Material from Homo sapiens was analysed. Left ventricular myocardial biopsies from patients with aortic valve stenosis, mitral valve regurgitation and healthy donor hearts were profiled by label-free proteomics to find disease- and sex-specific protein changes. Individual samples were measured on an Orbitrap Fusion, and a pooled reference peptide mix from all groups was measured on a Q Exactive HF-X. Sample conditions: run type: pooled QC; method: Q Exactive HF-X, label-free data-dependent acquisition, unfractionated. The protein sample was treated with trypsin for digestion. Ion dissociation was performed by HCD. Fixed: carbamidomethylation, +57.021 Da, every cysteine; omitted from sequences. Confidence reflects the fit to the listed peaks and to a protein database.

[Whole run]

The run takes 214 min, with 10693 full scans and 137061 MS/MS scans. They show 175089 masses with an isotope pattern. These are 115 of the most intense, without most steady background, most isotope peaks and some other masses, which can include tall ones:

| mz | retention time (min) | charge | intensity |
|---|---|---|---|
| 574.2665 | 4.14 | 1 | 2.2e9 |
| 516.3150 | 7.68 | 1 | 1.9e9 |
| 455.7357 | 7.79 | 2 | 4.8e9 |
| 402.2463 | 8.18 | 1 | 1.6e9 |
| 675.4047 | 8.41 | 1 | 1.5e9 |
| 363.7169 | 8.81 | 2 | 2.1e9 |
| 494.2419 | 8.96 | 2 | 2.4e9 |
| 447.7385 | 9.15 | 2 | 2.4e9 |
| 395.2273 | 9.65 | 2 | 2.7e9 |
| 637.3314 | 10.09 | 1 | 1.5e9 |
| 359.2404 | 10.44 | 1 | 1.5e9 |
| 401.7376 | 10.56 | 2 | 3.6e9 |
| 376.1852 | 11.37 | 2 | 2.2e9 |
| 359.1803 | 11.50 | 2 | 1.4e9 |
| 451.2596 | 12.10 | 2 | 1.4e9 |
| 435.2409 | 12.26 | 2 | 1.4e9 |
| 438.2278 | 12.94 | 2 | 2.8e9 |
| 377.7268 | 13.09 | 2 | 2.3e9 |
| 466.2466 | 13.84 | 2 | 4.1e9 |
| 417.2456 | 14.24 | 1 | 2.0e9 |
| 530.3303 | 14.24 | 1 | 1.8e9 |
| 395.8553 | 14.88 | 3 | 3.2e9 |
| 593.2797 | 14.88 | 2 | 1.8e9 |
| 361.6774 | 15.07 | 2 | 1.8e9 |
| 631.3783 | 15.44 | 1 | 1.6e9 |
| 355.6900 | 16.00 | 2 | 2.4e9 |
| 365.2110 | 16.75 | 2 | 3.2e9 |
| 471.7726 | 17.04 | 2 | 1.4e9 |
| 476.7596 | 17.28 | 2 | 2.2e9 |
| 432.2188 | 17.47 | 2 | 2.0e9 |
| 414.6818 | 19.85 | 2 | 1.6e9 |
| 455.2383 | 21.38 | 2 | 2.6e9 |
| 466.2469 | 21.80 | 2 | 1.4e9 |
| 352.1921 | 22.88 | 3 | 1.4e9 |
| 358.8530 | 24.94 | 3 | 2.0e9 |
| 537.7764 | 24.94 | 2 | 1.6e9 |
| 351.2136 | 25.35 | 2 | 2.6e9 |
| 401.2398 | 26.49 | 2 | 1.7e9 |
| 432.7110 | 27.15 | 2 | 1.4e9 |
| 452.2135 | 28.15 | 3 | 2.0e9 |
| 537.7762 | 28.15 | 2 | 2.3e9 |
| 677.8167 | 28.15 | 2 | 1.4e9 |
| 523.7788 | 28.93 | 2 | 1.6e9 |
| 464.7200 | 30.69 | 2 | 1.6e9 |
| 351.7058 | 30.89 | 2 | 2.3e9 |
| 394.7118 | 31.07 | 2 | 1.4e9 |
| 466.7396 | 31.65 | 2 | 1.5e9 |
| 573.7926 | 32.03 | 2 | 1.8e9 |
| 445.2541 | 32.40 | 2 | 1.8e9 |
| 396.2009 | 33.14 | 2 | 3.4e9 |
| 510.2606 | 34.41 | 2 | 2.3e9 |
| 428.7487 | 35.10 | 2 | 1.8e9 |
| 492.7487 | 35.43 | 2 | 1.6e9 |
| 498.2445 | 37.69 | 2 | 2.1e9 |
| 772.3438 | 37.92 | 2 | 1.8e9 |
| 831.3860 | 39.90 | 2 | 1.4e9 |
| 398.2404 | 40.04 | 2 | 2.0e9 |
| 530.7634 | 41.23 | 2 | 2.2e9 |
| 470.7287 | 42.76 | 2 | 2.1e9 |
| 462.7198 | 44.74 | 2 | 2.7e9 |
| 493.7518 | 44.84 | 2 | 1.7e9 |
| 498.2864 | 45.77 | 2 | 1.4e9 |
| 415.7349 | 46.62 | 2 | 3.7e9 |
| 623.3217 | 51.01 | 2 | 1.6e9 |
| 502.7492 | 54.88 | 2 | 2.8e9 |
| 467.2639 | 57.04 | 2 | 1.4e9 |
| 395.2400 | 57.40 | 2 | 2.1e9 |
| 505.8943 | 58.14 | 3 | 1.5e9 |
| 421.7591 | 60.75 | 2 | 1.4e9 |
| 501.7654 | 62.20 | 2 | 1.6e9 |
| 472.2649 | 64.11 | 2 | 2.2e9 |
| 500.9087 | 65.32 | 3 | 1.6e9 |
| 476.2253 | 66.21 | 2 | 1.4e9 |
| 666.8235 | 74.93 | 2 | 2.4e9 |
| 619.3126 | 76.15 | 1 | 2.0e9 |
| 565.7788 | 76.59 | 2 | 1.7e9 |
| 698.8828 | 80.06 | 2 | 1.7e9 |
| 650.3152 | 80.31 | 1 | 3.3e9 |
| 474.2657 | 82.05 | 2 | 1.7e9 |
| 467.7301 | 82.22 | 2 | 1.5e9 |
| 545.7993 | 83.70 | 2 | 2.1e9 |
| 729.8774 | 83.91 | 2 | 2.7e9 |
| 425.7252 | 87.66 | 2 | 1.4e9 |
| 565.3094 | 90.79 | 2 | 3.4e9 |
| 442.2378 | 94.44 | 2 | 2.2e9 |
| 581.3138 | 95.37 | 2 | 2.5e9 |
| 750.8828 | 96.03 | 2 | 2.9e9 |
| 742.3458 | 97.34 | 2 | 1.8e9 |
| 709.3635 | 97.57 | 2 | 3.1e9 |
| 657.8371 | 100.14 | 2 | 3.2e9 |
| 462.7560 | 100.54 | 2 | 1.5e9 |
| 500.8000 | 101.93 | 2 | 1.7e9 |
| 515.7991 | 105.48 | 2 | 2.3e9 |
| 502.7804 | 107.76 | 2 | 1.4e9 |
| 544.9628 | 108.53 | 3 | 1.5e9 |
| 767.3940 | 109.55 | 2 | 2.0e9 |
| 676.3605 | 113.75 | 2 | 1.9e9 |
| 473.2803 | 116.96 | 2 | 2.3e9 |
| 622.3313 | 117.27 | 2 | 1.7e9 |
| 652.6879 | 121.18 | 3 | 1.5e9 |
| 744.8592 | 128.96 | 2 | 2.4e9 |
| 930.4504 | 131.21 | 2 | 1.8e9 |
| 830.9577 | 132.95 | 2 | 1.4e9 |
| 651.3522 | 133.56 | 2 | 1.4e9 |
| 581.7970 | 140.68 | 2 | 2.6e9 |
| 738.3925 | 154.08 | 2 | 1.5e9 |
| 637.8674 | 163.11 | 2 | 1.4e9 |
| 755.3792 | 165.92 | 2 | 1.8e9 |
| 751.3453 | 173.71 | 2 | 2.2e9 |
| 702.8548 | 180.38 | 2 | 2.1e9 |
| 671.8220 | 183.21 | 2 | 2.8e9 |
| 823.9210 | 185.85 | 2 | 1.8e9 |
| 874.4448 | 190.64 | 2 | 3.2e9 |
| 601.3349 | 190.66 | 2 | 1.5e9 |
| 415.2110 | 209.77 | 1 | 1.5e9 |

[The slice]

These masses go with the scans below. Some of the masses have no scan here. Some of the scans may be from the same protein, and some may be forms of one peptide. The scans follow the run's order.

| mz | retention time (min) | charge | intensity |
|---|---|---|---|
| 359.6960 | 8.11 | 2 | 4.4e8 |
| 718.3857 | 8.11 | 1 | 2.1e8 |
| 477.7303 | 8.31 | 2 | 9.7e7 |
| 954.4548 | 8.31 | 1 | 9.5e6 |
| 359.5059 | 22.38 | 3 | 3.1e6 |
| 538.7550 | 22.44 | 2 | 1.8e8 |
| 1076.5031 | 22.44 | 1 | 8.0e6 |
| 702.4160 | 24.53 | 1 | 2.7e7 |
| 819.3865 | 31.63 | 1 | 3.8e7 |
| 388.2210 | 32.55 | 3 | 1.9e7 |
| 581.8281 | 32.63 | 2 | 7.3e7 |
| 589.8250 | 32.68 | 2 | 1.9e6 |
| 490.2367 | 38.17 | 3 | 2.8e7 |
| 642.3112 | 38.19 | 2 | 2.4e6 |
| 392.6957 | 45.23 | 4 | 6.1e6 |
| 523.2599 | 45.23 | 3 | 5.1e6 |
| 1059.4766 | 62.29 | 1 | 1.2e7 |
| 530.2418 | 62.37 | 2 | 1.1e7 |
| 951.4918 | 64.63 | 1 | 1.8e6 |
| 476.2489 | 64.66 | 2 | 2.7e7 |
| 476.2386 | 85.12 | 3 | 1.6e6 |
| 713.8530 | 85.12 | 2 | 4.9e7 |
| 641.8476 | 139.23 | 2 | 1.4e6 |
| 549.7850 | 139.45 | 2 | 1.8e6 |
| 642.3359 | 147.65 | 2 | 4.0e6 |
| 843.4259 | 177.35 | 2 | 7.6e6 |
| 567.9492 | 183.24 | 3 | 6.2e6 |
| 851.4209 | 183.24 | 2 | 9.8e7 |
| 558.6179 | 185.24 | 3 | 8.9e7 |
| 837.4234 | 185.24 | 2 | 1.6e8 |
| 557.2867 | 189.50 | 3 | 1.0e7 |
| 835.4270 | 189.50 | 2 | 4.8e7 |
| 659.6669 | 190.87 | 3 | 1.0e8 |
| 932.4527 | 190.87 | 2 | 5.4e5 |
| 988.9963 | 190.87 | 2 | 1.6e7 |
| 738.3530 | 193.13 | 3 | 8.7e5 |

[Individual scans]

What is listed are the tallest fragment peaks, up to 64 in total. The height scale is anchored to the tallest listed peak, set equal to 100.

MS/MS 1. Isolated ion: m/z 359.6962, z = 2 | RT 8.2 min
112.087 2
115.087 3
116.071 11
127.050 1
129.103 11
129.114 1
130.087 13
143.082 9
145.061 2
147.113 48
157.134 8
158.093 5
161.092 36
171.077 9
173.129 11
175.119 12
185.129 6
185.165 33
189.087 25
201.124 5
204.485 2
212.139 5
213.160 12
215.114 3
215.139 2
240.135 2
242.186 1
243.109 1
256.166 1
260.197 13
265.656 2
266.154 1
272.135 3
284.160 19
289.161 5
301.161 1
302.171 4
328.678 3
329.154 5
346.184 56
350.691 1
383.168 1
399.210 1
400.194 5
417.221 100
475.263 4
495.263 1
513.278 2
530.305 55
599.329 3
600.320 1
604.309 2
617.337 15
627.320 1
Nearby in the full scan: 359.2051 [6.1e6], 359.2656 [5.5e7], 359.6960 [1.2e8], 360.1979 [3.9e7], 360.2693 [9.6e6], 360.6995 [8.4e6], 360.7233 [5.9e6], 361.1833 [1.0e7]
Ion assignments:
mz,ion
175.119,y1 +R
289.161,y3 +GG
346.184,y4 +G
417.221,y5 +A
530.305,y6 +L
265.656,y6(2+)
617.337,y7 +S
189.087,b2 +TS
302.171,b3 +L
158.093,y1-17
215.114,y2-17
272.135,y3-17
329.154,y4-17
400.194,y5-17
513.278,y6-17
599.329,y7-18
171.077,b2-18
284.160,b3-18
161.092,a2
350.691,parent-18(2+)
157.134,int. LA-28
173.129,int. SL-28
185.129,int. LA
201.124,int. SL
243.109,int. AGGG
112.087,imm R-17
129.114,imm R
Proposed sequence: TSLAGGGR [very strong]
Protein: Myosin-binding protein C, cardiac-type (MYBPC3, Q14896)

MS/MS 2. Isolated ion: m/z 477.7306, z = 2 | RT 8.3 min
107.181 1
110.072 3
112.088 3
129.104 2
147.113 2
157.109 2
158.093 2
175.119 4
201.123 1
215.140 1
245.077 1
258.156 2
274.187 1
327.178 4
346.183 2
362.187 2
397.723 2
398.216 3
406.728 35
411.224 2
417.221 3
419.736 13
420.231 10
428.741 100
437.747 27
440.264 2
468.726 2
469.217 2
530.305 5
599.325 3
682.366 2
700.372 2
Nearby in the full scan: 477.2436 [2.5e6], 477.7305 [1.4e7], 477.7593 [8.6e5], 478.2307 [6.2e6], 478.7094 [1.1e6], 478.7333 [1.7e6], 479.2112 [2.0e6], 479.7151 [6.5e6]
Relative to scan 1, the neutral mass is about 236.07 Da heavier. Recurring here: that scan's y1, y4, y5 and y6.
Ion assignments:
mz,ion
175.119,y1 +R
346.183,y4 +GGG
417.221,y5 +A
530.305,y6 +L
258.156,b2 +RT
157.109,y1-18
158.093,y1-17
599.325,y7-98
700.372,y8-98
327.178,b3-98
440.264,b4-98
682.366,b8-98
428.741,parent-98(2+)
468.726,parent-18(2+)
469.217,parent-17(2+)
112.088,imm R-17
Proposed sequence: RTS[Phospho]LAGGGR [very strong]
Protein: Myosin-binding protein C, cardiac-type (MYBPC3, Q14896)

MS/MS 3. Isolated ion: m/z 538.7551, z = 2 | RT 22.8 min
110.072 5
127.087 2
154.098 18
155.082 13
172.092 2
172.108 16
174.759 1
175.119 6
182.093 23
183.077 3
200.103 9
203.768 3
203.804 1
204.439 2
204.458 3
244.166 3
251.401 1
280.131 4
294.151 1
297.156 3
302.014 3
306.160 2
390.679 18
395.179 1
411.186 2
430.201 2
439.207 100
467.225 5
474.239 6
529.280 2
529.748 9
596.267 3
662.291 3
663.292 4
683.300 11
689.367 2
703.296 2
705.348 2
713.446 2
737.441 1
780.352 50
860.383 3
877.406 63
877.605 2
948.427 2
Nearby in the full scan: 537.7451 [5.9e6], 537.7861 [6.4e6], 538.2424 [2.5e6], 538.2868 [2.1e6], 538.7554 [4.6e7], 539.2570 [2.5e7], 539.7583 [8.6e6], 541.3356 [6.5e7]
Ion assignments:
mz,ion
175.119,y1 +R
467.225,y3 +YE
596.267,y4 +E
683.300,y5 +S
780.352,y6 +P
390.679,y6(2+)
877.406,y7 +P
439.207,y7(2+)
200.103,b2 +QA
297.156,b3 +P
860.383,y7-17
430.201,y7-18(2+)
182.093,b2-18
183.077,b2-17
280.131,b3-17
172.108,a2
529.748,parent-18(2+)
411.186,int. PPSE
703.296,int. PPSEYE
Proposed sequence: QAPPSEYER [very strong]
Protein: Myosin-binding protein C, cardiac-type (MYBPC3, Q14896)

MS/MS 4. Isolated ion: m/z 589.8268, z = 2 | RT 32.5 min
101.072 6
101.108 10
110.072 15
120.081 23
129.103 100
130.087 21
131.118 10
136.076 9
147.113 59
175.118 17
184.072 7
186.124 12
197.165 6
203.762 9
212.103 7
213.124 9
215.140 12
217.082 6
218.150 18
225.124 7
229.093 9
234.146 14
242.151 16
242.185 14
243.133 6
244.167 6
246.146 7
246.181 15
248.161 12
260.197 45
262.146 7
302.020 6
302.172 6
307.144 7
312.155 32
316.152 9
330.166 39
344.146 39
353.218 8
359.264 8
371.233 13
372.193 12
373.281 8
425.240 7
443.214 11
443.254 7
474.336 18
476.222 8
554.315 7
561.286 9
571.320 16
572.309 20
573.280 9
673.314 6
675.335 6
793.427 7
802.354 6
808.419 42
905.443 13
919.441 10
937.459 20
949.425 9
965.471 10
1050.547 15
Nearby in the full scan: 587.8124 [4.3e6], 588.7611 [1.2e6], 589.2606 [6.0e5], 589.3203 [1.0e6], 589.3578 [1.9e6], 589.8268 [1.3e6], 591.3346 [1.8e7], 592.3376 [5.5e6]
Ion assignments:
mz,ion
147.113,y1 +K
234.146,y2 +S
808.419,y7
937.459,y8 +E
1050.547,y9 +L
242.185,b2 +KL
371.233,b3 +E
129.103,y1-18
130.087,y1-17
443.254,y4-18
919.441,y8-18
353.218,b3-18
101.108,a1
101.072,imm Q
136.076,imm Y
Proposed sequence: KLEP[Oxidation]AYQVSK [moderate]
Protein: Myosin-binding protein C, cardiac-type (MYBPC3, Q14896), if the peptide is right

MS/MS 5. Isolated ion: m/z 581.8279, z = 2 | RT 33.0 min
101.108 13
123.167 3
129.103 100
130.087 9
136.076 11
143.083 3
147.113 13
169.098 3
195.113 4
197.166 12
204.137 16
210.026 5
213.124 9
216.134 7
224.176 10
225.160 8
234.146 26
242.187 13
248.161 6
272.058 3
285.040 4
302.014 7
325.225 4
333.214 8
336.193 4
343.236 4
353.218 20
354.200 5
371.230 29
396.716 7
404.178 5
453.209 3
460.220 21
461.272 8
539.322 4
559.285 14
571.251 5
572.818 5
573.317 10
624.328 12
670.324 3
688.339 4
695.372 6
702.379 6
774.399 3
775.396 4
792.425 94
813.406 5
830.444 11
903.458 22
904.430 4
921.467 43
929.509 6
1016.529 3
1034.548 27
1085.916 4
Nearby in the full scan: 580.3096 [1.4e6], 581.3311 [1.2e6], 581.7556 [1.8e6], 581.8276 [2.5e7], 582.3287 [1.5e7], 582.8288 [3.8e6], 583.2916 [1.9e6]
Ion assignments:
mz,ion
147.113,y1 +K
234.146,y2 +S
333.214,y3 +V
461.272,y4 +Q
624.328,y5 +Y
695.372,y6 +A
792.425,y7 +P
396.716,y7(2+)
921.467,y8 +E
1034.548,y9 +L
242.187,b2 +KL
371.230,b3 +E
539.322,b5 +PA
702.379,b6 +Y
830.444,b7 +Q
929.509,b8 +V
1016.529,b9 +S
129.103,y1-18
130.087,y1-17
216.134,y2-18
774.399,y7-18
775.396,y7-17
903.458,y8-18
904.430,y8-17
224.176,b2-18
225.160,b2-17
353.218,b3-18
354.200,b3-17
813.406,b7-17
101.108,a1
343.236,a3
572.818,parent-18(2+)
573.317,parent-17(2+)
169.098,int. PA
460.220,int. PAYQ
559.285,int. PAYQV
136.076,imm Y
Proposed sequence: KLEPAYQVSK [very strong]
Protein: Myosin-binding protein C, cardiac-type (MYBPC3, Q14896)

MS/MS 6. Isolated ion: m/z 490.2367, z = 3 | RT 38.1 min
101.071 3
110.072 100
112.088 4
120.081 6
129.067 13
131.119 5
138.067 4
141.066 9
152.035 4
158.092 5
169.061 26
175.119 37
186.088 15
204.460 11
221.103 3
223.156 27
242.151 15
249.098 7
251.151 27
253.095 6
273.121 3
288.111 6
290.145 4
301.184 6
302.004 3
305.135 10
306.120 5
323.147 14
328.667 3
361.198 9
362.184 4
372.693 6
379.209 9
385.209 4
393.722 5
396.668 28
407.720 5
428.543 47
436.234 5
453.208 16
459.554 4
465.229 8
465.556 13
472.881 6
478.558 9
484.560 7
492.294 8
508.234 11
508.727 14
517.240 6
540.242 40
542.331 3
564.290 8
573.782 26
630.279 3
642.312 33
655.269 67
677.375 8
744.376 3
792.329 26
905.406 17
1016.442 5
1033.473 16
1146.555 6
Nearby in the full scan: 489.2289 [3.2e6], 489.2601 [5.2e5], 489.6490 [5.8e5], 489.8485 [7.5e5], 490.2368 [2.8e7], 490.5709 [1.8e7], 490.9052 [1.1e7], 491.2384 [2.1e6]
Ion assignments:
mz,ion
175.119,y1 +R
290.145,y2 +D
453.208,y3 +Y
540.242,y4 +S
655.269,y5 +D
792.329,y6 +H
396.668,y6(2+)
905.406,y7 +L
1033.473,y8 +Q
517.240,y8(2+)
1146.555,y9 +L
573.782,y9(2+)
642.312,y10(2+) +H
428.543,y10(3+)
186.088,b2 +GQ
323.147,b3 +H
436.234,b4 +L
564.290,b5 +Q
677.375,b6 +L
407.720,b7(2+) +H
465.229,b8(2+) +D
273.121,y2-17
1016.442,y8-17
508.234,y8-18(2+)
508.727,y8-17(2+)
169.061,b2-17
305.135,b3-18
306.120,b3-17
158.092,a2
484.560,parent-17(3+)
223.156,int. HL-28
242.151,int. LQ
251.151,int. HL
253.095,int. HD
379.209,int. QHL
492.294,int. HLQL
101.071,imm Q
110.072,imm H
112.088,imm R-17
Proposed sequence: GQHLQLHDSYDR [very strong]
Protein: Myosin-binding protein C, cardiac-type (MYBPC3, Q14896)

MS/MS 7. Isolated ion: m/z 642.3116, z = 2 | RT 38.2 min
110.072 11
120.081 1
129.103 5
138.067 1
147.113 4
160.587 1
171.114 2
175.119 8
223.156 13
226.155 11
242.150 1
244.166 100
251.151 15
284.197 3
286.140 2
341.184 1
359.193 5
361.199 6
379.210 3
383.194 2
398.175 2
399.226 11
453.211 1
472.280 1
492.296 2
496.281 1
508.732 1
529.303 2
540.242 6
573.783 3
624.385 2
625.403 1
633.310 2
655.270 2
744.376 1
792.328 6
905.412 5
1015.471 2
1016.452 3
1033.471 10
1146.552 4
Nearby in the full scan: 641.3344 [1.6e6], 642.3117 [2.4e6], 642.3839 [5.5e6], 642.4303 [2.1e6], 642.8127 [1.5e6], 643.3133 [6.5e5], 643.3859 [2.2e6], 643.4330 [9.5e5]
Compared with scan 6, this peptide measures about 185.08 Da lighter. The two peak together, so the shorter may have broken off the longer in the ion source. Shared peaks include scan 6's y3, y4, y5, y6, y7, y8, y9 and y9(2+). Moved by the same mass: scan 6's b4 to 251.151 (b2 here), b5 to 379.210 (b3 here), b6 to 492.296 (b4 here).
Ion assignments:
mz,ion
175.119,y1 +R
453.211,y3 +YD
540.242,y4 +S
655.270,y5 +D
792.328,y6 +H
905.412,y7 +L
1033.471,y8 +Q
1146.552,y9 +L
573.783,y9(2+)
251.151,b2 +HL
379.210,b3 +Q
492.296,b4 +L
744.376,b6 +HD
1016.452,y8-17
361.199,b3-18
223.156,a2
633.310,parent-18(2+)
110.072,imm H
Proposed sequence: HLQLHDSYDR [very strong]
Protein: Myosin-binding protein C, cardiac-type (MYBPC3, Q14896)

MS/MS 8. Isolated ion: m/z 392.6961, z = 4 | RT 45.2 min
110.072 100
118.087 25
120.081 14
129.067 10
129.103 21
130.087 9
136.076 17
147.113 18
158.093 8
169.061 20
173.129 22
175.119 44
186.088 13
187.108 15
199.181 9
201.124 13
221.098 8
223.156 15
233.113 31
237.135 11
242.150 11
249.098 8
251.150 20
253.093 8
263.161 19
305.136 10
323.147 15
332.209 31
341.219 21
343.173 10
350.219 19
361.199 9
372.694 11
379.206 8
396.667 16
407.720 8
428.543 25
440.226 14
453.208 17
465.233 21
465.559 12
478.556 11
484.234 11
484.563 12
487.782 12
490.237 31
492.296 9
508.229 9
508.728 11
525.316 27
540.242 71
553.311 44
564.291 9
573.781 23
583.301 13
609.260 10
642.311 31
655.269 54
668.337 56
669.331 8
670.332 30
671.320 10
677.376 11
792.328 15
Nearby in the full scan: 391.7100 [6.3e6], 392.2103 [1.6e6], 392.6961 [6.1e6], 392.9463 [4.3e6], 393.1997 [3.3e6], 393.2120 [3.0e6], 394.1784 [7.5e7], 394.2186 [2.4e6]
Relative to scan 6, the neutral mass is about 99.07 Da heavier. The peaks in common include that scan's y3, y4, y5, y6, y6(2+), y9(2+), y10(2+) and y10(3+).
Ion assignments:
mz,ion
175.119,y1 +R
453.208,y3 +YD
540.242,y4 +S
655.269,y5 +D
792.328,y6 +H
396.667,y6(2+)
573.781,y9(2+) +LQL
642.311,y10(2+) +H
428.543,y10(3+)
490.237,y12(3+) +GQ
158.093,y1-17
508.229,y8-18(2+)
508.728,y8-17(2+)
129.103,a2
323.147,int. GQH
379.206,int. QHL
492.296,int. HLQL
110.072,imm H
136.076,imm Y
Proposed sequence: VGQHLQLHDSYDR [very strong]
Protein: Myosin-binding protein C, cardiac-type (MYBPC3, Q14896)
Looks chimeric with: GREPIDV/2 at m/z 393.21, with y1 118.087, y2 233.113, b3 343.173, b4 440.226, b5 553.311, b6 668.337

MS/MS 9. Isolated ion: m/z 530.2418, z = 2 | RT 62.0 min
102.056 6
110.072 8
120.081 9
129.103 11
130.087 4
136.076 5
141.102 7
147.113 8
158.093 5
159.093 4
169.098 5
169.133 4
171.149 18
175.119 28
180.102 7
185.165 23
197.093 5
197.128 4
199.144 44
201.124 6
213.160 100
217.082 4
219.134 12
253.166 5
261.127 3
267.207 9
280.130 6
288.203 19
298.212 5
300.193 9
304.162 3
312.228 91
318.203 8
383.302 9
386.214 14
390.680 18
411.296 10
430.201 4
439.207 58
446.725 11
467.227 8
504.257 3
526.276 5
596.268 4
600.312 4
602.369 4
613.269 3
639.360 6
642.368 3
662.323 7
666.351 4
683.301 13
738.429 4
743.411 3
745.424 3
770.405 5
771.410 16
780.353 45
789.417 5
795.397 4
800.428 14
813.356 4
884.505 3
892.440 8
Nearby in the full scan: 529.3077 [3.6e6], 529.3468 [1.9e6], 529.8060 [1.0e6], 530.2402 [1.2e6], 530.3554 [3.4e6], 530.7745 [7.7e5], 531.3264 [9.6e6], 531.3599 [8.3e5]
Relative to scan 3, the neutral mass is about 17.03 Da lighter. Shared peaks include that scan's y1, y3, y4, y5, y6, y6(2+) and y7(2+). Shifted by that mass: scan 3's b3 to 280.130.
Ion assignments:
mz,ion
175.119,y1 +R
304.162,y2 +E
467.227,y3 +Y
596.268,y4 +E
683.301,y5 +S
780.353,y6 +P
390.680,y6(2+)
439.207,y7(2+) +P
280.130,b3 +[Gln->pyro-Glu]-QAP
158.093,y1-17
430.201,y7-18(2+)
102.056,imm E
136.076,imm Y
Proposed sequence: [Gln->pyro-Glu]-QAPPSEYER [very strong]
Protein: Myosin-binding protein C, cardiac-type (MYBPC3, Q14896)

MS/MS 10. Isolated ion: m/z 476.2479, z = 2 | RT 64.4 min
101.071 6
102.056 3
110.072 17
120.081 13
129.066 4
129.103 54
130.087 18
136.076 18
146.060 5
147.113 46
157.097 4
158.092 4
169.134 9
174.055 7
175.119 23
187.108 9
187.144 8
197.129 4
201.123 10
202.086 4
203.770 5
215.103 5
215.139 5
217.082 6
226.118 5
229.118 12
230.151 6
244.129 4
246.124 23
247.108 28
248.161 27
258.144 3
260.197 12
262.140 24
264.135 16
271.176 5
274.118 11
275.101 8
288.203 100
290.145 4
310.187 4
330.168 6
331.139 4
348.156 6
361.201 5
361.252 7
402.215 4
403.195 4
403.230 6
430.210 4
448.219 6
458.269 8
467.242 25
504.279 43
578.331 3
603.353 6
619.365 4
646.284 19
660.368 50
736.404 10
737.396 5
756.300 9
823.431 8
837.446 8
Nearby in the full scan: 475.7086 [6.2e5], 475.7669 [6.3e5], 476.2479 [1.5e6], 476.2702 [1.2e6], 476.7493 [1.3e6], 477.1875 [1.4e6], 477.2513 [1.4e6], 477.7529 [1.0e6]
Ion assignments:
mz,ion
175.119,y1 +R
288.203,y2 +L
403.230,y3 +D
504.279,y4 +T
660.368,y6 +GV
823.431,y7 +Y
448.219,b4
158.092,y1-17
271.176,y2-17
244.129,y4-17(2+)
274.118,b2-18
275.101,b2-17
331.139,b3-18
430.210,b4-18
646.284,b6-18
101.071,a1
264.135,a2
467.242,parent-18(2+)
129.103,int. GV-28
157.097,int. GV
201.123,int. VT
217.082,int. TD
229.118,int. DL
258.144,int. GVT
330.168,int. TDL
136.076,imm Y
Proposed sequence: QYGVTDLR [very strong]
Protein: Myosin-binding protein C, cardiac-type (MYBPC3, Q14896)

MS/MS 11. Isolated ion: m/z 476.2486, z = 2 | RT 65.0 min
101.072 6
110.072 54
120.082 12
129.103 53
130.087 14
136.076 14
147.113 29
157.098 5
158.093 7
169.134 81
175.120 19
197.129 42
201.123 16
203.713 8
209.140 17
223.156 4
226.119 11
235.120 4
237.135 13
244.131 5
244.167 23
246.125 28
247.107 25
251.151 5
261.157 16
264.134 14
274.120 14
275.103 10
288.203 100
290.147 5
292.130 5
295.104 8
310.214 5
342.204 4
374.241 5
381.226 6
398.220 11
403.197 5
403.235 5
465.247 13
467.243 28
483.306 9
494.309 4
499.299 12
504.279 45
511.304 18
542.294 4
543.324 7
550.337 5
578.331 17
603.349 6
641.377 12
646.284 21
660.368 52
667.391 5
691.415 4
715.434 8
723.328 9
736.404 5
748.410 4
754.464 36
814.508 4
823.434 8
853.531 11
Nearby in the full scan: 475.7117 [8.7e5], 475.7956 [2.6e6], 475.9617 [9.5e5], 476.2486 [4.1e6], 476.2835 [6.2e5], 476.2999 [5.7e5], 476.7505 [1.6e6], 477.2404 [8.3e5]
The same precursor as scan 10. The peaks in common include scan 10's y1, y2, y3, y4, y6 and y7.
Ion assignments:
mz,ion
175.120,y1 +R
288.203,y2 +L
403.235,y3 +D
504.279,y4 +T
603.349,y5 +V
660.368,y6 +G
823.434,y7 +Y
292.130,b2 +QY
158.093,y1-17
244.131,y4-17(2+)
274.120,b2-18
275.103,b2-17
646.284,b6-18
101.072,a1
264.134,a2
467.243,parent-18(2+)
136.076,imm Y
Proposed sequence: QYGVTDLR [very strong]
Protein: Myosin-binding protein C, cardiac-type (MYBPC3, Q14896)

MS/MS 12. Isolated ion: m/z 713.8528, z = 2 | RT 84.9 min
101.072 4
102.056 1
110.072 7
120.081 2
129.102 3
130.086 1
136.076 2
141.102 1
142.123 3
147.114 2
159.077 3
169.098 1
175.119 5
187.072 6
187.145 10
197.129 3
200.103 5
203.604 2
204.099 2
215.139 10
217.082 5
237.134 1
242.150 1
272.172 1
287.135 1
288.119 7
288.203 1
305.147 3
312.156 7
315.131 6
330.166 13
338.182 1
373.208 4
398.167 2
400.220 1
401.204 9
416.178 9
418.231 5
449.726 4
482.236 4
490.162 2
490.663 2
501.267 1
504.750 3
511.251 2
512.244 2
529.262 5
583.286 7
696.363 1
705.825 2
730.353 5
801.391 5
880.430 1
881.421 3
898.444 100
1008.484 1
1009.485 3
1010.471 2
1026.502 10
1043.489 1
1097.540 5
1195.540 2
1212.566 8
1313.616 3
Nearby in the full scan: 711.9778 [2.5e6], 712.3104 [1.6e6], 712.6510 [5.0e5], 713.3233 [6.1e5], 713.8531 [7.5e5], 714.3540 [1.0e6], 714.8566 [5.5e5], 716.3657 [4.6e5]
Ion assignments:
mz,ion
175.119,y1 +R
338.182,y2 +Y
482.236,y4 +GS
583.286,y5 +T
730.353,y6 +F
801.391,y7 +A
898.444,y8 +P
449.726,y8(2+)
1026.502,y9 +Q
1097.540,y10 +A
1212.566,y11 +D
1313.616,y12 +T
215.139,b2 +IT
330.166,b3 +D
401.204,b4 +A
529.262,b5 +Q
880.430,y8-18
881.421,y8-17
1008.484,y9-18
1009.485,y9-17
504.750,y9-18(2+)
1195.540,y11-17
197.129,b2-18
312.156,b3-18
511.251,b5-18
187.145,a2
373.208,a4
501.267,a5
141.102,int. PA-28
159.077,int. TG
169.098,int. PA
187.072,int. DA
200.103,int. AQ
217.082,int. TD
288.119,int. TDA
315.131,int. DAQ
416.178,int. TDAQ
101.072,imm Q
120.081,imm F
136.076,imm Y
Proposed sequence: ITDAQPAFTGSYR [very strong]
Protein: Myosin-binding protein C, cardiac-type (MYBPC3, Q14896)

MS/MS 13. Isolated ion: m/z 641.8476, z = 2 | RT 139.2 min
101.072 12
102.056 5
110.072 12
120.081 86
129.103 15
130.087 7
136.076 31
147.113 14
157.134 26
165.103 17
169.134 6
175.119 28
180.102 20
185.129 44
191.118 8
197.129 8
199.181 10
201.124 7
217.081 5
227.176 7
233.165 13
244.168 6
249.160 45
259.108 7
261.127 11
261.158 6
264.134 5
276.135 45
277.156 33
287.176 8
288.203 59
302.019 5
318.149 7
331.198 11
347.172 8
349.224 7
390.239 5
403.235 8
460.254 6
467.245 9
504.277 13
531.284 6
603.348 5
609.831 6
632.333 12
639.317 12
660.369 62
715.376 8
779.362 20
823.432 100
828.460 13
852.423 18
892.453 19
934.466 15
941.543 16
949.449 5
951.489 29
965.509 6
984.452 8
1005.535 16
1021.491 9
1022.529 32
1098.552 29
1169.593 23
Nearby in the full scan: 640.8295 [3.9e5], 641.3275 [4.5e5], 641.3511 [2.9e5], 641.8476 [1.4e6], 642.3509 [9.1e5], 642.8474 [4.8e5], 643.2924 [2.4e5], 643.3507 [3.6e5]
Against scan 11, this peptide measures about 331.20 Da heavier. The peaks in common include scan 11's y1, y2, y3, y4, y5, y6 and y7.
Ion assignments:
mz,ion
175.119,y1 +R
288.203,y2 +L
403.235,y3 +D
504.277,y4 +T
603.348,y5 +V
660.369,y6 +G
823.432,y7 +Y
951.489,y8 +Q
1098.552,y9 +F
1169.593,y10 +A
185.129,b2 +IA
460.254,b4 +FQ
934.466,y8-17
467.245,y8-18(2+)
157.134,a2
201.124,int. VT
217.081,int. TD
276.135,int. FQ
347.172,int. AFQ
101.072,imm Q
120.081,imm F
136.076,imm Y
Proposed sequence: IAFQYGVTDLR [strong]
Protein: Myosin-binding protein C, cardiac-type (MYBPC3, Q14896)

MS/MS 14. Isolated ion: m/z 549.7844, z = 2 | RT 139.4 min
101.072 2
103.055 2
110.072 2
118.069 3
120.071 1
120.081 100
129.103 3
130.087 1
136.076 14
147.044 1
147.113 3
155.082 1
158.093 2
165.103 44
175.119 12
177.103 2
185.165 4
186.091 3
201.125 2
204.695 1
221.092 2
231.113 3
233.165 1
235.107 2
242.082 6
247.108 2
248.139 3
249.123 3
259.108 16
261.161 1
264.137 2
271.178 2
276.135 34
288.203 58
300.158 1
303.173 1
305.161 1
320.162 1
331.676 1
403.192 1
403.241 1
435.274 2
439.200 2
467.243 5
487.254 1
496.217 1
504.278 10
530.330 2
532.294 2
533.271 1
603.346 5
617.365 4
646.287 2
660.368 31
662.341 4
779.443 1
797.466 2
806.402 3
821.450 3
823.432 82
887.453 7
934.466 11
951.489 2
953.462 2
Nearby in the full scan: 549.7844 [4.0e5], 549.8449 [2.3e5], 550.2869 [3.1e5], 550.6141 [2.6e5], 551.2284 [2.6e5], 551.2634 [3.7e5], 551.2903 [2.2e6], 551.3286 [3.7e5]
Relative to scan 11, the neutral mass is about 147.07 Da heavier. Shared peaks include that scan's y1, y2, y4, y5, y6 and y7. Moved by the same mass: scan 11's b2 to 439.200 (b3 here).
Ion assignments:
mz,ion
175.119,y1 +R
288.203,y2 +L
504.278,y4 +TD
603.346,y5 +V
660.368,y6 +G
823.432,y7 +Y
951.489,y8 +Q
276.135,b2 +FQ
439.200,b3 +Y
496.217,b4 +G
158.093,y1-17
271.178,y2-17
487.254,y4-17
806.402,y7-17
934.466,y8-17
467.243,y8-18(2+)
259.108,b2-17
248.139,a2
201.125,int. VT
221.092,int. YG
320.162,int. YGV
101.072,imm Q
120.081,imm F
136.076,imm Y
Proposed sequence: FQYGVTDLR [very strong]
Protein: Myosin-binding protein C, cardiac-type (MYBPC3, Q14896)

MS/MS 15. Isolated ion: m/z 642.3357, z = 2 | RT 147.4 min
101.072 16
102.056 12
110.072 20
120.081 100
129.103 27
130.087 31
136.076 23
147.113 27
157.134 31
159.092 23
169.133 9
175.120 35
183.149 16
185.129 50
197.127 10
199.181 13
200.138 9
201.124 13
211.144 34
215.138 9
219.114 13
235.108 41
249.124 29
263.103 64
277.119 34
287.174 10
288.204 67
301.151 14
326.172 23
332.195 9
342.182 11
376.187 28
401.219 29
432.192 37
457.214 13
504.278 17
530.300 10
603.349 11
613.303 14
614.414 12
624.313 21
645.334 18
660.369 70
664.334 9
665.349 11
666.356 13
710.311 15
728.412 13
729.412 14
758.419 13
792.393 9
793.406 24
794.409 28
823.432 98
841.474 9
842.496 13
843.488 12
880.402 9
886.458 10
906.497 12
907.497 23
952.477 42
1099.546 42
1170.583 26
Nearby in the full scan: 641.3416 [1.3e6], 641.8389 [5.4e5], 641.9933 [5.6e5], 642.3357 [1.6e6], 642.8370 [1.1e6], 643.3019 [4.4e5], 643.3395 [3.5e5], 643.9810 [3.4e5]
Relative to scan 13, the neutral mass is about 0.98 Da heavier. Recurring here: that scan's b2, y1, y2, y4, y5, y6 and y7. Shifted by that mass: that scan's y8 to 952.477, y9 to 1099.546, y10 to 1170.583.
Ion assignments:
mz,ion
175.120,y1 +R
288.204,y2 +L
504.278,y4 +TD
603.349,y5 +V
660.369,y6 +G
823.432,y7 +Y
952.477,y8 +Q[Deamidated]
1099.546,y9 +F
1170.583,y10 +A
185.129,b2 +IA
332.195,b3 +F
157.134,a2
201.124,int. VT
219.114,int. AF
249.124,int. FQ[Deamidated]-28
277.119,int. FQ[Deamidated]
120.081,imm F
136.076,imm Y
Proposed sequence: IAFQ[Deamidated]YGVTDLR [very strong]
Protein: Myosin-binding protein C, cardiac-type (MYBPC3, Q14896)

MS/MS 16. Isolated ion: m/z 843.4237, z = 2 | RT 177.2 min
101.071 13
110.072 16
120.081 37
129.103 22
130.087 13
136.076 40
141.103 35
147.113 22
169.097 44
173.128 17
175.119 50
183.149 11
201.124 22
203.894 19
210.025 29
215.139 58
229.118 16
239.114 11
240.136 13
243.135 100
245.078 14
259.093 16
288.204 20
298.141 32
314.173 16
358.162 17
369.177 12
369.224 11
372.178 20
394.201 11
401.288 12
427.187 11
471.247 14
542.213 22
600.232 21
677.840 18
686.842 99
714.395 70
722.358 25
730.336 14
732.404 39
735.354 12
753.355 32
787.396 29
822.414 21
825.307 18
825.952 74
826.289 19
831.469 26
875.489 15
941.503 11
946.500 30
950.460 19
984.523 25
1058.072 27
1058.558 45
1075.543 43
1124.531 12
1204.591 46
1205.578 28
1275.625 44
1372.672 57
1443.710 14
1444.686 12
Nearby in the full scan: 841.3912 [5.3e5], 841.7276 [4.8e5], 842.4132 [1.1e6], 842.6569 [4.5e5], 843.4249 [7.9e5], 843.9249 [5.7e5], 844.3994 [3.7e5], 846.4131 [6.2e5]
Ion assignments:
mz,ion
175.119,y1 +R
288.204,y2 +L
401.288,y3 +I
732.404,y5 +W[Oxidation]E
831.469,y6 +V
946.500,y7 +D
1075.543,y8 +E
1204.591,y9 +E
1275.625,y10 +A
1372.672,y11 +P
686.842,y11(2+)
1443.710,y12 +A
722.358,y12(2+)
243.135,b2 +LE
314.173,b3 +A
714.395,y5-18
677.840,y11-18(2+)
215.139,a2
141.103,int. AP-28
169.097,int. AP
240.136,int. APA
245.078,int. ED
259.093,int. EE
298.141,int. EAP
369.177,int. EAPA
542.213,int. PAEED
Proposed sequence: LEAPAEEDVW[Oxidation]EILR [moderate]
Protein: Myosin-binding protein C, cardiac-type (MYBPC3, Q14896), if the peptide is right

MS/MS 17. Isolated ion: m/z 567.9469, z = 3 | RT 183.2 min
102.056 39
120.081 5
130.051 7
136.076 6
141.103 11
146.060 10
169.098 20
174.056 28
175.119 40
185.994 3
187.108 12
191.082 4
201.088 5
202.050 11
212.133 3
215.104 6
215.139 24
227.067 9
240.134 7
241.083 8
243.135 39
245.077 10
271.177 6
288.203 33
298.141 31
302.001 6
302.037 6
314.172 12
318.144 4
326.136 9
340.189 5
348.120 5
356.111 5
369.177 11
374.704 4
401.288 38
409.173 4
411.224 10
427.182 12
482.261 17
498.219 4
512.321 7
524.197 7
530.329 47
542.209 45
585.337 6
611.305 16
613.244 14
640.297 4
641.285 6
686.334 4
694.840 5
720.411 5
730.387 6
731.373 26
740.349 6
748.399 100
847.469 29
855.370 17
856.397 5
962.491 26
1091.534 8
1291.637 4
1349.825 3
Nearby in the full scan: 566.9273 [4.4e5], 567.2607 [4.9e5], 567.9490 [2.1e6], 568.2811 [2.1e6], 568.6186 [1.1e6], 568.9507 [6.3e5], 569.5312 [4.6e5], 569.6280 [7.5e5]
Ion assignments:
mz,ion
175.119,y1 +R
288.203,y2 +L
401.288,y3 +I
530.329,y4 +E
748.399,y5 +W[Dioxidation]
374.704,y5(2+)
847.469,y6 +V
962.491,y7 +D
1091.534,y8 +E
694.840,y11(2+) +PAE
243.135,b2 +LE
314.172,b3 +A
411.224,b4 +P
482.261,b5 +A
611.305,b6 +E
740.349,b7 +E
855.370,b8 +D
271.177,y2-17
512.321,y4-18
730.387,y5-18
731.373,y5-17
215.139,a2
141.103,int. AP-28
169.098,int. AP
187.108,int. DV-28
201.088,int. EA
215.104,int. DV
227.067,int. ED-18
240.134,int. APA
245.077,int. ED
298.141,int. EAP
318.144,int. VW[Dioxidation]
348.120,int. W[Dioxidation]E
369.177,int. EAPA
427.182,int. PAEE
542.209,int. PAEED
102.056,imm E
Proposed sequence: LEAPAEEDVW[Dioxidation]EILR [strong]
Protein: Myosin-binding protein C, cardiac-type (MYBPC3, Q14896)

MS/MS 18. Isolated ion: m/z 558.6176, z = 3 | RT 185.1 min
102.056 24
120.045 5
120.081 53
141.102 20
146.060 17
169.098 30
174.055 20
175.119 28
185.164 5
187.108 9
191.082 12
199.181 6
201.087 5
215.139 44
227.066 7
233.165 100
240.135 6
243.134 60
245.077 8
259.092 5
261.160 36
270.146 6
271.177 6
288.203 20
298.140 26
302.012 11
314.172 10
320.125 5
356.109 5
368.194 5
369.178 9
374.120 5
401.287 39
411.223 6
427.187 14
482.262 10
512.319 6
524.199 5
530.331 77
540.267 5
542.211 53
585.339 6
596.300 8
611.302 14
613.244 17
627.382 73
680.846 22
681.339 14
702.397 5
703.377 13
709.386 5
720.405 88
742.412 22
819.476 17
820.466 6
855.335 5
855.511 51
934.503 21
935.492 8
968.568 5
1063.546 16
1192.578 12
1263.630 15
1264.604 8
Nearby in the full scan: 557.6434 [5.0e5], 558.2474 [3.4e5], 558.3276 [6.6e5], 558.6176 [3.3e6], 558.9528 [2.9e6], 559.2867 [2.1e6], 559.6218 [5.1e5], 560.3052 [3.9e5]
Against scan 17, this peptide measures about 27.99 Da lighter. The peaks in common include that scan's b3, b4, b5, b6, y1, y2, y3 and y4. Shifted by that mass, divided by the ion's charge: scan 17's y5 to 720.405, y6 to 819.476, y7 to 934.503, y8 to 1063.546, y11(2+) to 680.846.
Ion assignments:
mz,ion
175.119,y1 +R
288.203,y2 +L
401.287,y3 +I
530.331,y4 +E
720.405,y5 +W[Trp->Kynurenin]
819.476,y6 +V
934.503,y7 +D
1063.546,y8 +E
1192.578,y9 +E
1263.630,y10 +A
680.846,y11(2+) +P
243.134,b2 +LE
314.172,b3 +A
411.223,b4 +P
482.262,b5 +A
611.302,b6 +E
271.177,y2-17
512.319,y4-18
702.397,y5-18
703.377,y5-17
215.139,a2
141.102,int. AP-28
169.098,int. AP
201.087,int. EA
227.066,int. ED-18
240.135,int. APA
245.077,int. ED
259.092,int. EE
298.140,int. EAP
320.125,int. W[Trp->Kynurenin]E
356.109,int. EED-18
369.178,int. EAPA
374.120,int. EED
542.211,int. PAEED
102.056,imm E
Proposed sequence: LEAPAEEDVW[Trp->Kynurenin]EILR [strong]
Protein: Myosin-binding protein C, cardiac-type (MYBPC3, Q14896)

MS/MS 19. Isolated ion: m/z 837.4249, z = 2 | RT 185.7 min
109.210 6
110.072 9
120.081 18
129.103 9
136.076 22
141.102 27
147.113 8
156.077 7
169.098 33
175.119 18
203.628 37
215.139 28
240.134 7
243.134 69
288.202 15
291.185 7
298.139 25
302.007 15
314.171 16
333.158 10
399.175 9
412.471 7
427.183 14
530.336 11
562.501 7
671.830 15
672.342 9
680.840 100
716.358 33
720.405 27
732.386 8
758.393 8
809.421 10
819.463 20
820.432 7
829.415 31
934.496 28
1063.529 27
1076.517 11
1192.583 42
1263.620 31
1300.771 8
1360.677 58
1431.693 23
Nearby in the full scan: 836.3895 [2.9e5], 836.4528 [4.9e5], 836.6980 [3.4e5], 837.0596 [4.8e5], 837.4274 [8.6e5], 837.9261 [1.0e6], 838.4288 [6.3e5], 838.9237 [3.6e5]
Same neutral mass as scan 18, in a different charge state. The peaks in common include scan 18's y4, y5, y6, y7, y8, y9, y10 and y11(2+).
Ion assignments:
mz,ion
175.119,y1 +R
288.202,y2 +L
530.336,y4 +EI
720.405,y5 +W[Trp->Kynurenin]
819.463,y6 +V
934.496,y7 +D
1063.529,y8 +E
1192.583,y9 +E
1263.620,y10 +A
1360.677,y11 +P
680.840,y11(2+)
1431.693,y12 +A
716.358,y12(2+)
243.134,b2 +LE
314.171,b3 +A
671.830,y11-18(2+)
215.139,a2
141.102,int. AP-28
169.098,int. AP
240.134,int. APA
298.139,int. EAP
427.183,int. PAEE
Proposed sequence: LEAPAEEDVW[Trp->Kynurenin]EILR [strong]
Protein: Myosin-binding protein C, cardiac-type (MYBPC3, Q14896)

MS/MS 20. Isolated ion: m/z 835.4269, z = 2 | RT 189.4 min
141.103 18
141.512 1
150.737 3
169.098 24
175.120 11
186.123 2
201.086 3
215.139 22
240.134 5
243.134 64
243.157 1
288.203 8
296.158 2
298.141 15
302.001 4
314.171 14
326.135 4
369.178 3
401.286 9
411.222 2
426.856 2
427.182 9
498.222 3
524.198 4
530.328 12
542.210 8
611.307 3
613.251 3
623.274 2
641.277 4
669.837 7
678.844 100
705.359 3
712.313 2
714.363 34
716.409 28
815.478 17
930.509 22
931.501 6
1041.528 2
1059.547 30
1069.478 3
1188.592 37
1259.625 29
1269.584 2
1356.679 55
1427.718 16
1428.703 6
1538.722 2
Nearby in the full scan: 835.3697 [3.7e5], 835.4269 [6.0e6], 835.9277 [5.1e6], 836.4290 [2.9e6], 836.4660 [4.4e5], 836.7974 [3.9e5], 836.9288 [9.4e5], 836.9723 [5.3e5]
Relative to scan 18, the neutral mass is about 3.99 Da lighter. Shared peaks include that scan's b2, b3, b4, b6, y1, y2, y3 and y4. Moved by the same mass: that scan's y5 to 716.409, y6 to 815.478, y7 to 930.509, y8 to 1059.547, y9 to 1188.592.
Ion assignments:
mz,ion
175.120,y1 +R
288.203,y2 +L
401.286,y3 +I
530.328,y4 +E
716.409,y5 +W
815.478,y6 +V
930.509,y7 +D
1059.547,y8 +E
1188.592,y9 +E
1259.625,y10 +A
1356.679,y11 +P
678.844,y11(2+)
1427.718,y12 +A
714.363,y12(2+)
243.134,b2 +LE
314.171,b3 +A
411.222,b4 +P
611.307,b6 +AE
1041.528,y8-18
669.837,y11-18(2+)
705.359,y12-18(2+)
296.158,b3-18
215.139,a2
141.103,int. AP-28
169.098,int. AP
201.086,int. EA
240.134,int. APA
298.141,int. EAP
369.178,int. EAPA
427.182,int. PAEE
542.210,int. PAEED
641.277,int. PAEEDV
Proposed sequence: LEAPAEEDVWEILR [very strong]
Protein: Myosin-binding protein C, cardiac-type (MYBPC3, Q14896)

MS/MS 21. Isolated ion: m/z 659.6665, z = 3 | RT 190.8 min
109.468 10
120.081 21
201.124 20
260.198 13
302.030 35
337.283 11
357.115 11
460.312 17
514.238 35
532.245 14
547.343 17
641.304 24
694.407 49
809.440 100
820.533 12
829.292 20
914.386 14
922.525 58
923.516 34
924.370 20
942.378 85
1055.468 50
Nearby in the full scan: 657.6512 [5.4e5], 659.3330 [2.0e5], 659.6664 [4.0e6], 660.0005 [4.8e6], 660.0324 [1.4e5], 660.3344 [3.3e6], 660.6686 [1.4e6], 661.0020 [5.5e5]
Ion assignments:
mz,ion
260.198,y2 +LK
460.312,y4 +SL
547.343,y5 +S
694.407,y6 +F
809.440,y7 +D
922.525,y8 +L
201.124,b2 +IS
942.378,b9
1055.468,b10 +I
924.370,b9-18
914.386,a9
120.081,imm F
Proposed sequence: ISDSHEDTGILDFSSLLK [strong]
Protein: Myosin-binding protein C, cardiac-type (MYBPC3, Q14896)

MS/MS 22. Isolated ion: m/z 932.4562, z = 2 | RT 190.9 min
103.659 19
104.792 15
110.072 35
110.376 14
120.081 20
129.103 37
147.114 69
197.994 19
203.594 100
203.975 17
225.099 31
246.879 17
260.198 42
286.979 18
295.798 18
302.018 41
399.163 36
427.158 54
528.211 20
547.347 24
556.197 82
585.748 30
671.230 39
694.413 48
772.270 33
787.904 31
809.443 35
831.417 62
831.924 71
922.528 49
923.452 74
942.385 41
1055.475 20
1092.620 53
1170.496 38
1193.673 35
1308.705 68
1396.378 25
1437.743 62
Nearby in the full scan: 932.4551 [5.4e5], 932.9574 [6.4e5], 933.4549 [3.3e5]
Against scan 21, the neutral mass is about 113.08 Da lighter. The two peak together, so the shorter may have broken off the longer in the ion source. The peaks in common include that scan's y2, y5, y6, y7 and y8. Shifted by that mass: scan 21's b10 to 942.385 (b9 here).
Ion assignments:
mz,ion
147.114,y1 +K
260.198,y2 +L
547.347,y5 +SSL
694.413,y6 +F
809.443,y7 +D
922.528,y8 +L
1092.620,y10 +GI
1193.673,y11 +T
1308.705,y12 +D
1437.743,y13 +E
787.904,y14(2+) +H
831.417,y15(2+) +S
427.158,b4
556.197,b5 +E
671.230,b6 +D
772.270,b7 +T
942.385,b9 +GI
1055.475,b10 +L
1170.496,b11 +D
585.748,b11(2+)
129.103,y1-18
399.163,a4
923.452,parent-18(2+)
225.099,int. SH
110.072,imm H
120.081,imm F
831.924,y15(2+) 13C
Proposed sequence: SDSHEDTGILDFSSLLK [very strong]
Protein: Myosin-binding protein C, cardiac-type (MYBPC3, Q14896)

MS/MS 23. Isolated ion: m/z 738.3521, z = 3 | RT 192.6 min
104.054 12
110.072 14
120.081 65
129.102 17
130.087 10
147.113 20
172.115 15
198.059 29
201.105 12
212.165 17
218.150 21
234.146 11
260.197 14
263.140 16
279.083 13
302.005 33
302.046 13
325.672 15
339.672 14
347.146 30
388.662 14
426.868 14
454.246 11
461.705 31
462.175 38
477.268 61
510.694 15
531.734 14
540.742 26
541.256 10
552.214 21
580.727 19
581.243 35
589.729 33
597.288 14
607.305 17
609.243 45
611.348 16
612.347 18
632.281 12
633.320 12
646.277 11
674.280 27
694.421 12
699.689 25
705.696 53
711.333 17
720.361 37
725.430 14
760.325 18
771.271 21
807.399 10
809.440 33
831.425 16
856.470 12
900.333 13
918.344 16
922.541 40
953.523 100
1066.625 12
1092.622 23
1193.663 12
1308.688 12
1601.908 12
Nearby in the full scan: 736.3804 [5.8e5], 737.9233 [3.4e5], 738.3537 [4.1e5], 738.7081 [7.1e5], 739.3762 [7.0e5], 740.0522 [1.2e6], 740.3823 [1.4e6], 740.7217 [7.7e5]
Against scan 21, the neutral mass is about 236.06 Da heavier. Shared peaks include scan 21's y2, y6, y7 and y8.
Ion assignments:
mz,ion
147.113,y1 +K
260.197,y2 +L
694.421,y6
809.440,y7 +D
922.541,y8 +L
1092.622,y10 +GI
1193.663,y11 +T
1308.688,y12 +D
831.425,y15(2+) +SHE
552.214,b4
388.662,b6(2+) +SH
510.694,b8(2+) +ED
589.729,b10(2+) +TG
646.277,b11(2+) +I
760.325,b13(2+) +LD
129.102,y1-18
130.087,y1-17
454.246,b4-98
339.672,b6-98(2+)
461.705,b8-98(2+)
540.742,b10-98(2+)
580.727,b10-18(2+)
597.288,b11-98(2+)
711.333,b13-98(2+)
705.696,parent-98(3+)
110.072,imm H
120.081,imm F
Proposed sequence: RIS[Phospho]DSHEDTGILDFSSLLK [moderate]; else RISDS[Phospho]HEDTGILDFSSLLK [very weak]
Protein: Myosin-binding protein C, cardiac-type (MYBPC3, Q14896)

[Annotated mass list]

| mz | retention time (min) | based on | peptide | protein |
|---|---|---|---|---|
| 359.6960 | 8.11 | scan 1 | TSLAGGGR | MYBPC3 |
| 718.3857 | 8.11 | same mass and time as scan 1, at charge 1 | TSLAGGGR | MYBPC3 |
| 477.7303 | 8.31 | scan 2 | RTS[Phospho]LAGGGR | MYBPC3 |
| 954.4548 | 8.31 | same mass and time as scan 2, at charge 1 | RTS[Phospho]LAGGGR | MYBPC3 |
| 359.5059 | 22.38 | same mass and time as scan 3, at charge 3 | QAPPSEYER | MYBPC3 |
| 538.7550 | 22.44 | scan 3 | QAPPSEYER | MYBPC3 |
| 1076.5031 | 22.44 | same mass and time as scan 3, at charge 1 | QAPPSEYER | MYBPC3 |
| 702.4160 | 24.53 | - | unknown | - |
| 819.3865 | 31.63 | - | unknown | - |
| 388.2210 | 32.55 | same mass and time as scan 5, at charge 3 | KLEPAYQVSK | MYBPC3 |
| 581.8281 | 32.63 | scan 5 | KLEPAYQVSK | MYBPC3 |
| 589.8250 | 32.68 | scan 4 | KLEP[Oxidation]AYQVSK (uncertain) | MYBPC3, if the peptide is right |
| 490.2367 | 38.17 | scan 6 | GQHLQLHDSYDR | MYBPC3 |
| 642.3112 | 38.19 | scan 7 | HLQLHDSYDR | MYBPC3 |
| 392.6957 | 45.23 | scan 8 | VGQHLQLHDSYDR | MYBPC3 |
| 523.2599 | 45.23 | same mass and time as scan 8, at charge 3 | VGQHLQLHDSYDR | MYBPC3 |
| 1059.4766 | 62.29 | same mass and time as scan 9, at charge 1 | [Gln->pyro-Glu]-QAPPSEYER | MYBPC3 |
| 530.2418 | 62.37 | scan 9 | [Gln->pyro-Glu]-QAPPSEYER | MYBPC3 |
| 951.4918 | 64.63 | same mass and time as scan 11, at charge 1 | QYGVTDLR | MYBPC3 |
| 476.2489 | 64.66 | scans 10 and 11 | QYGVTDLR | MYBPC3 |
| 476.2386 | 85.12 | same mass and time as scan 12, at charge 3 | ITDAQPAFTGSYR | MYBPC3 |
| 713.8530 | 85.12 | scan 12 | ITDAQPAFTGSYR | MYBPC3 |
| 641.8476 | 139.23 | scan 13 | IAFQYGVTDLR | MYBPC3 |
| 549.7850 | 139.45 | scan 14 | FQYGVTDLR | MYBPC3 |
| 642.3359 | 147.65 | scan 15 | IAFQ[Deamidated]YGVTDLR | MYBPC3 |
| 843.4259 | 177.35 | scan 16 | LEAPAEEDVW[Oxidation]EILR (uncertain) | MYBPC3, if the peptide is right |
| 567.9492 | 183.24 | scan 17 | LEAPAEEDVW[Dioxidation]EILR | MYBPC3 |
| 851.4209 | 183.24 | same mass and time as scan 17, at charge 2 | LEAPAEEDVW[Dioxidation]EILR | MYBPC3 |
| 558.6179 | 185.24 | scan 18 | LEAPAEEDVW[Trp->Kynurenin]EILR | MYBPC3 |
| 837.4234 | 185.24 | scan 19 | LEAPAEEDVW[Trp->Kynurenin]EILR | MYBPC3 |
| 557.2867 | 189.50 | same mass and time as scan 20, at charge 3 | LEAPAEEDVWEILR | MYBPC3 |
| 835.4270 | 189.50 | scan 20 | LEAPAEEDVWEILR | MYBPC3 |
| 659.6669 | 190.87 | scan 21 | ISDSHEDTGILDFSSLLK | MYBPC3 |
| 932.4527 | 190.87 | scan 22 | SDSHEDTGILDFSSLLK | MYBPC3 |
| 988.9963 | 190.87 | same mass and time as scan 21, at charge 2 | ISDSHEDTGILDFSSLLK | MYBPC3 |
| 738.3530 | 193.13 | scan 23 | RIS[Phospho]DSHEDTGILDFSSLLK (site uncertain) | MYBPC3 |

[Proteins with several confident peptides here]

- Scans 1, 2, 3, 5, 6, 7, 8, 9, 10, 11, 12, 13, 14, 15, 17, 18, 19, 20, 21, 22 and 23: 15 peptides of Myosin-binding protein C, cardiac-type (MYBPC3, Q14896). These scans cover residues 203-215, 226-238, 273-300, 313-346 and 368-377 of its 1274 residues. Scans 4 and 16 may belong here too.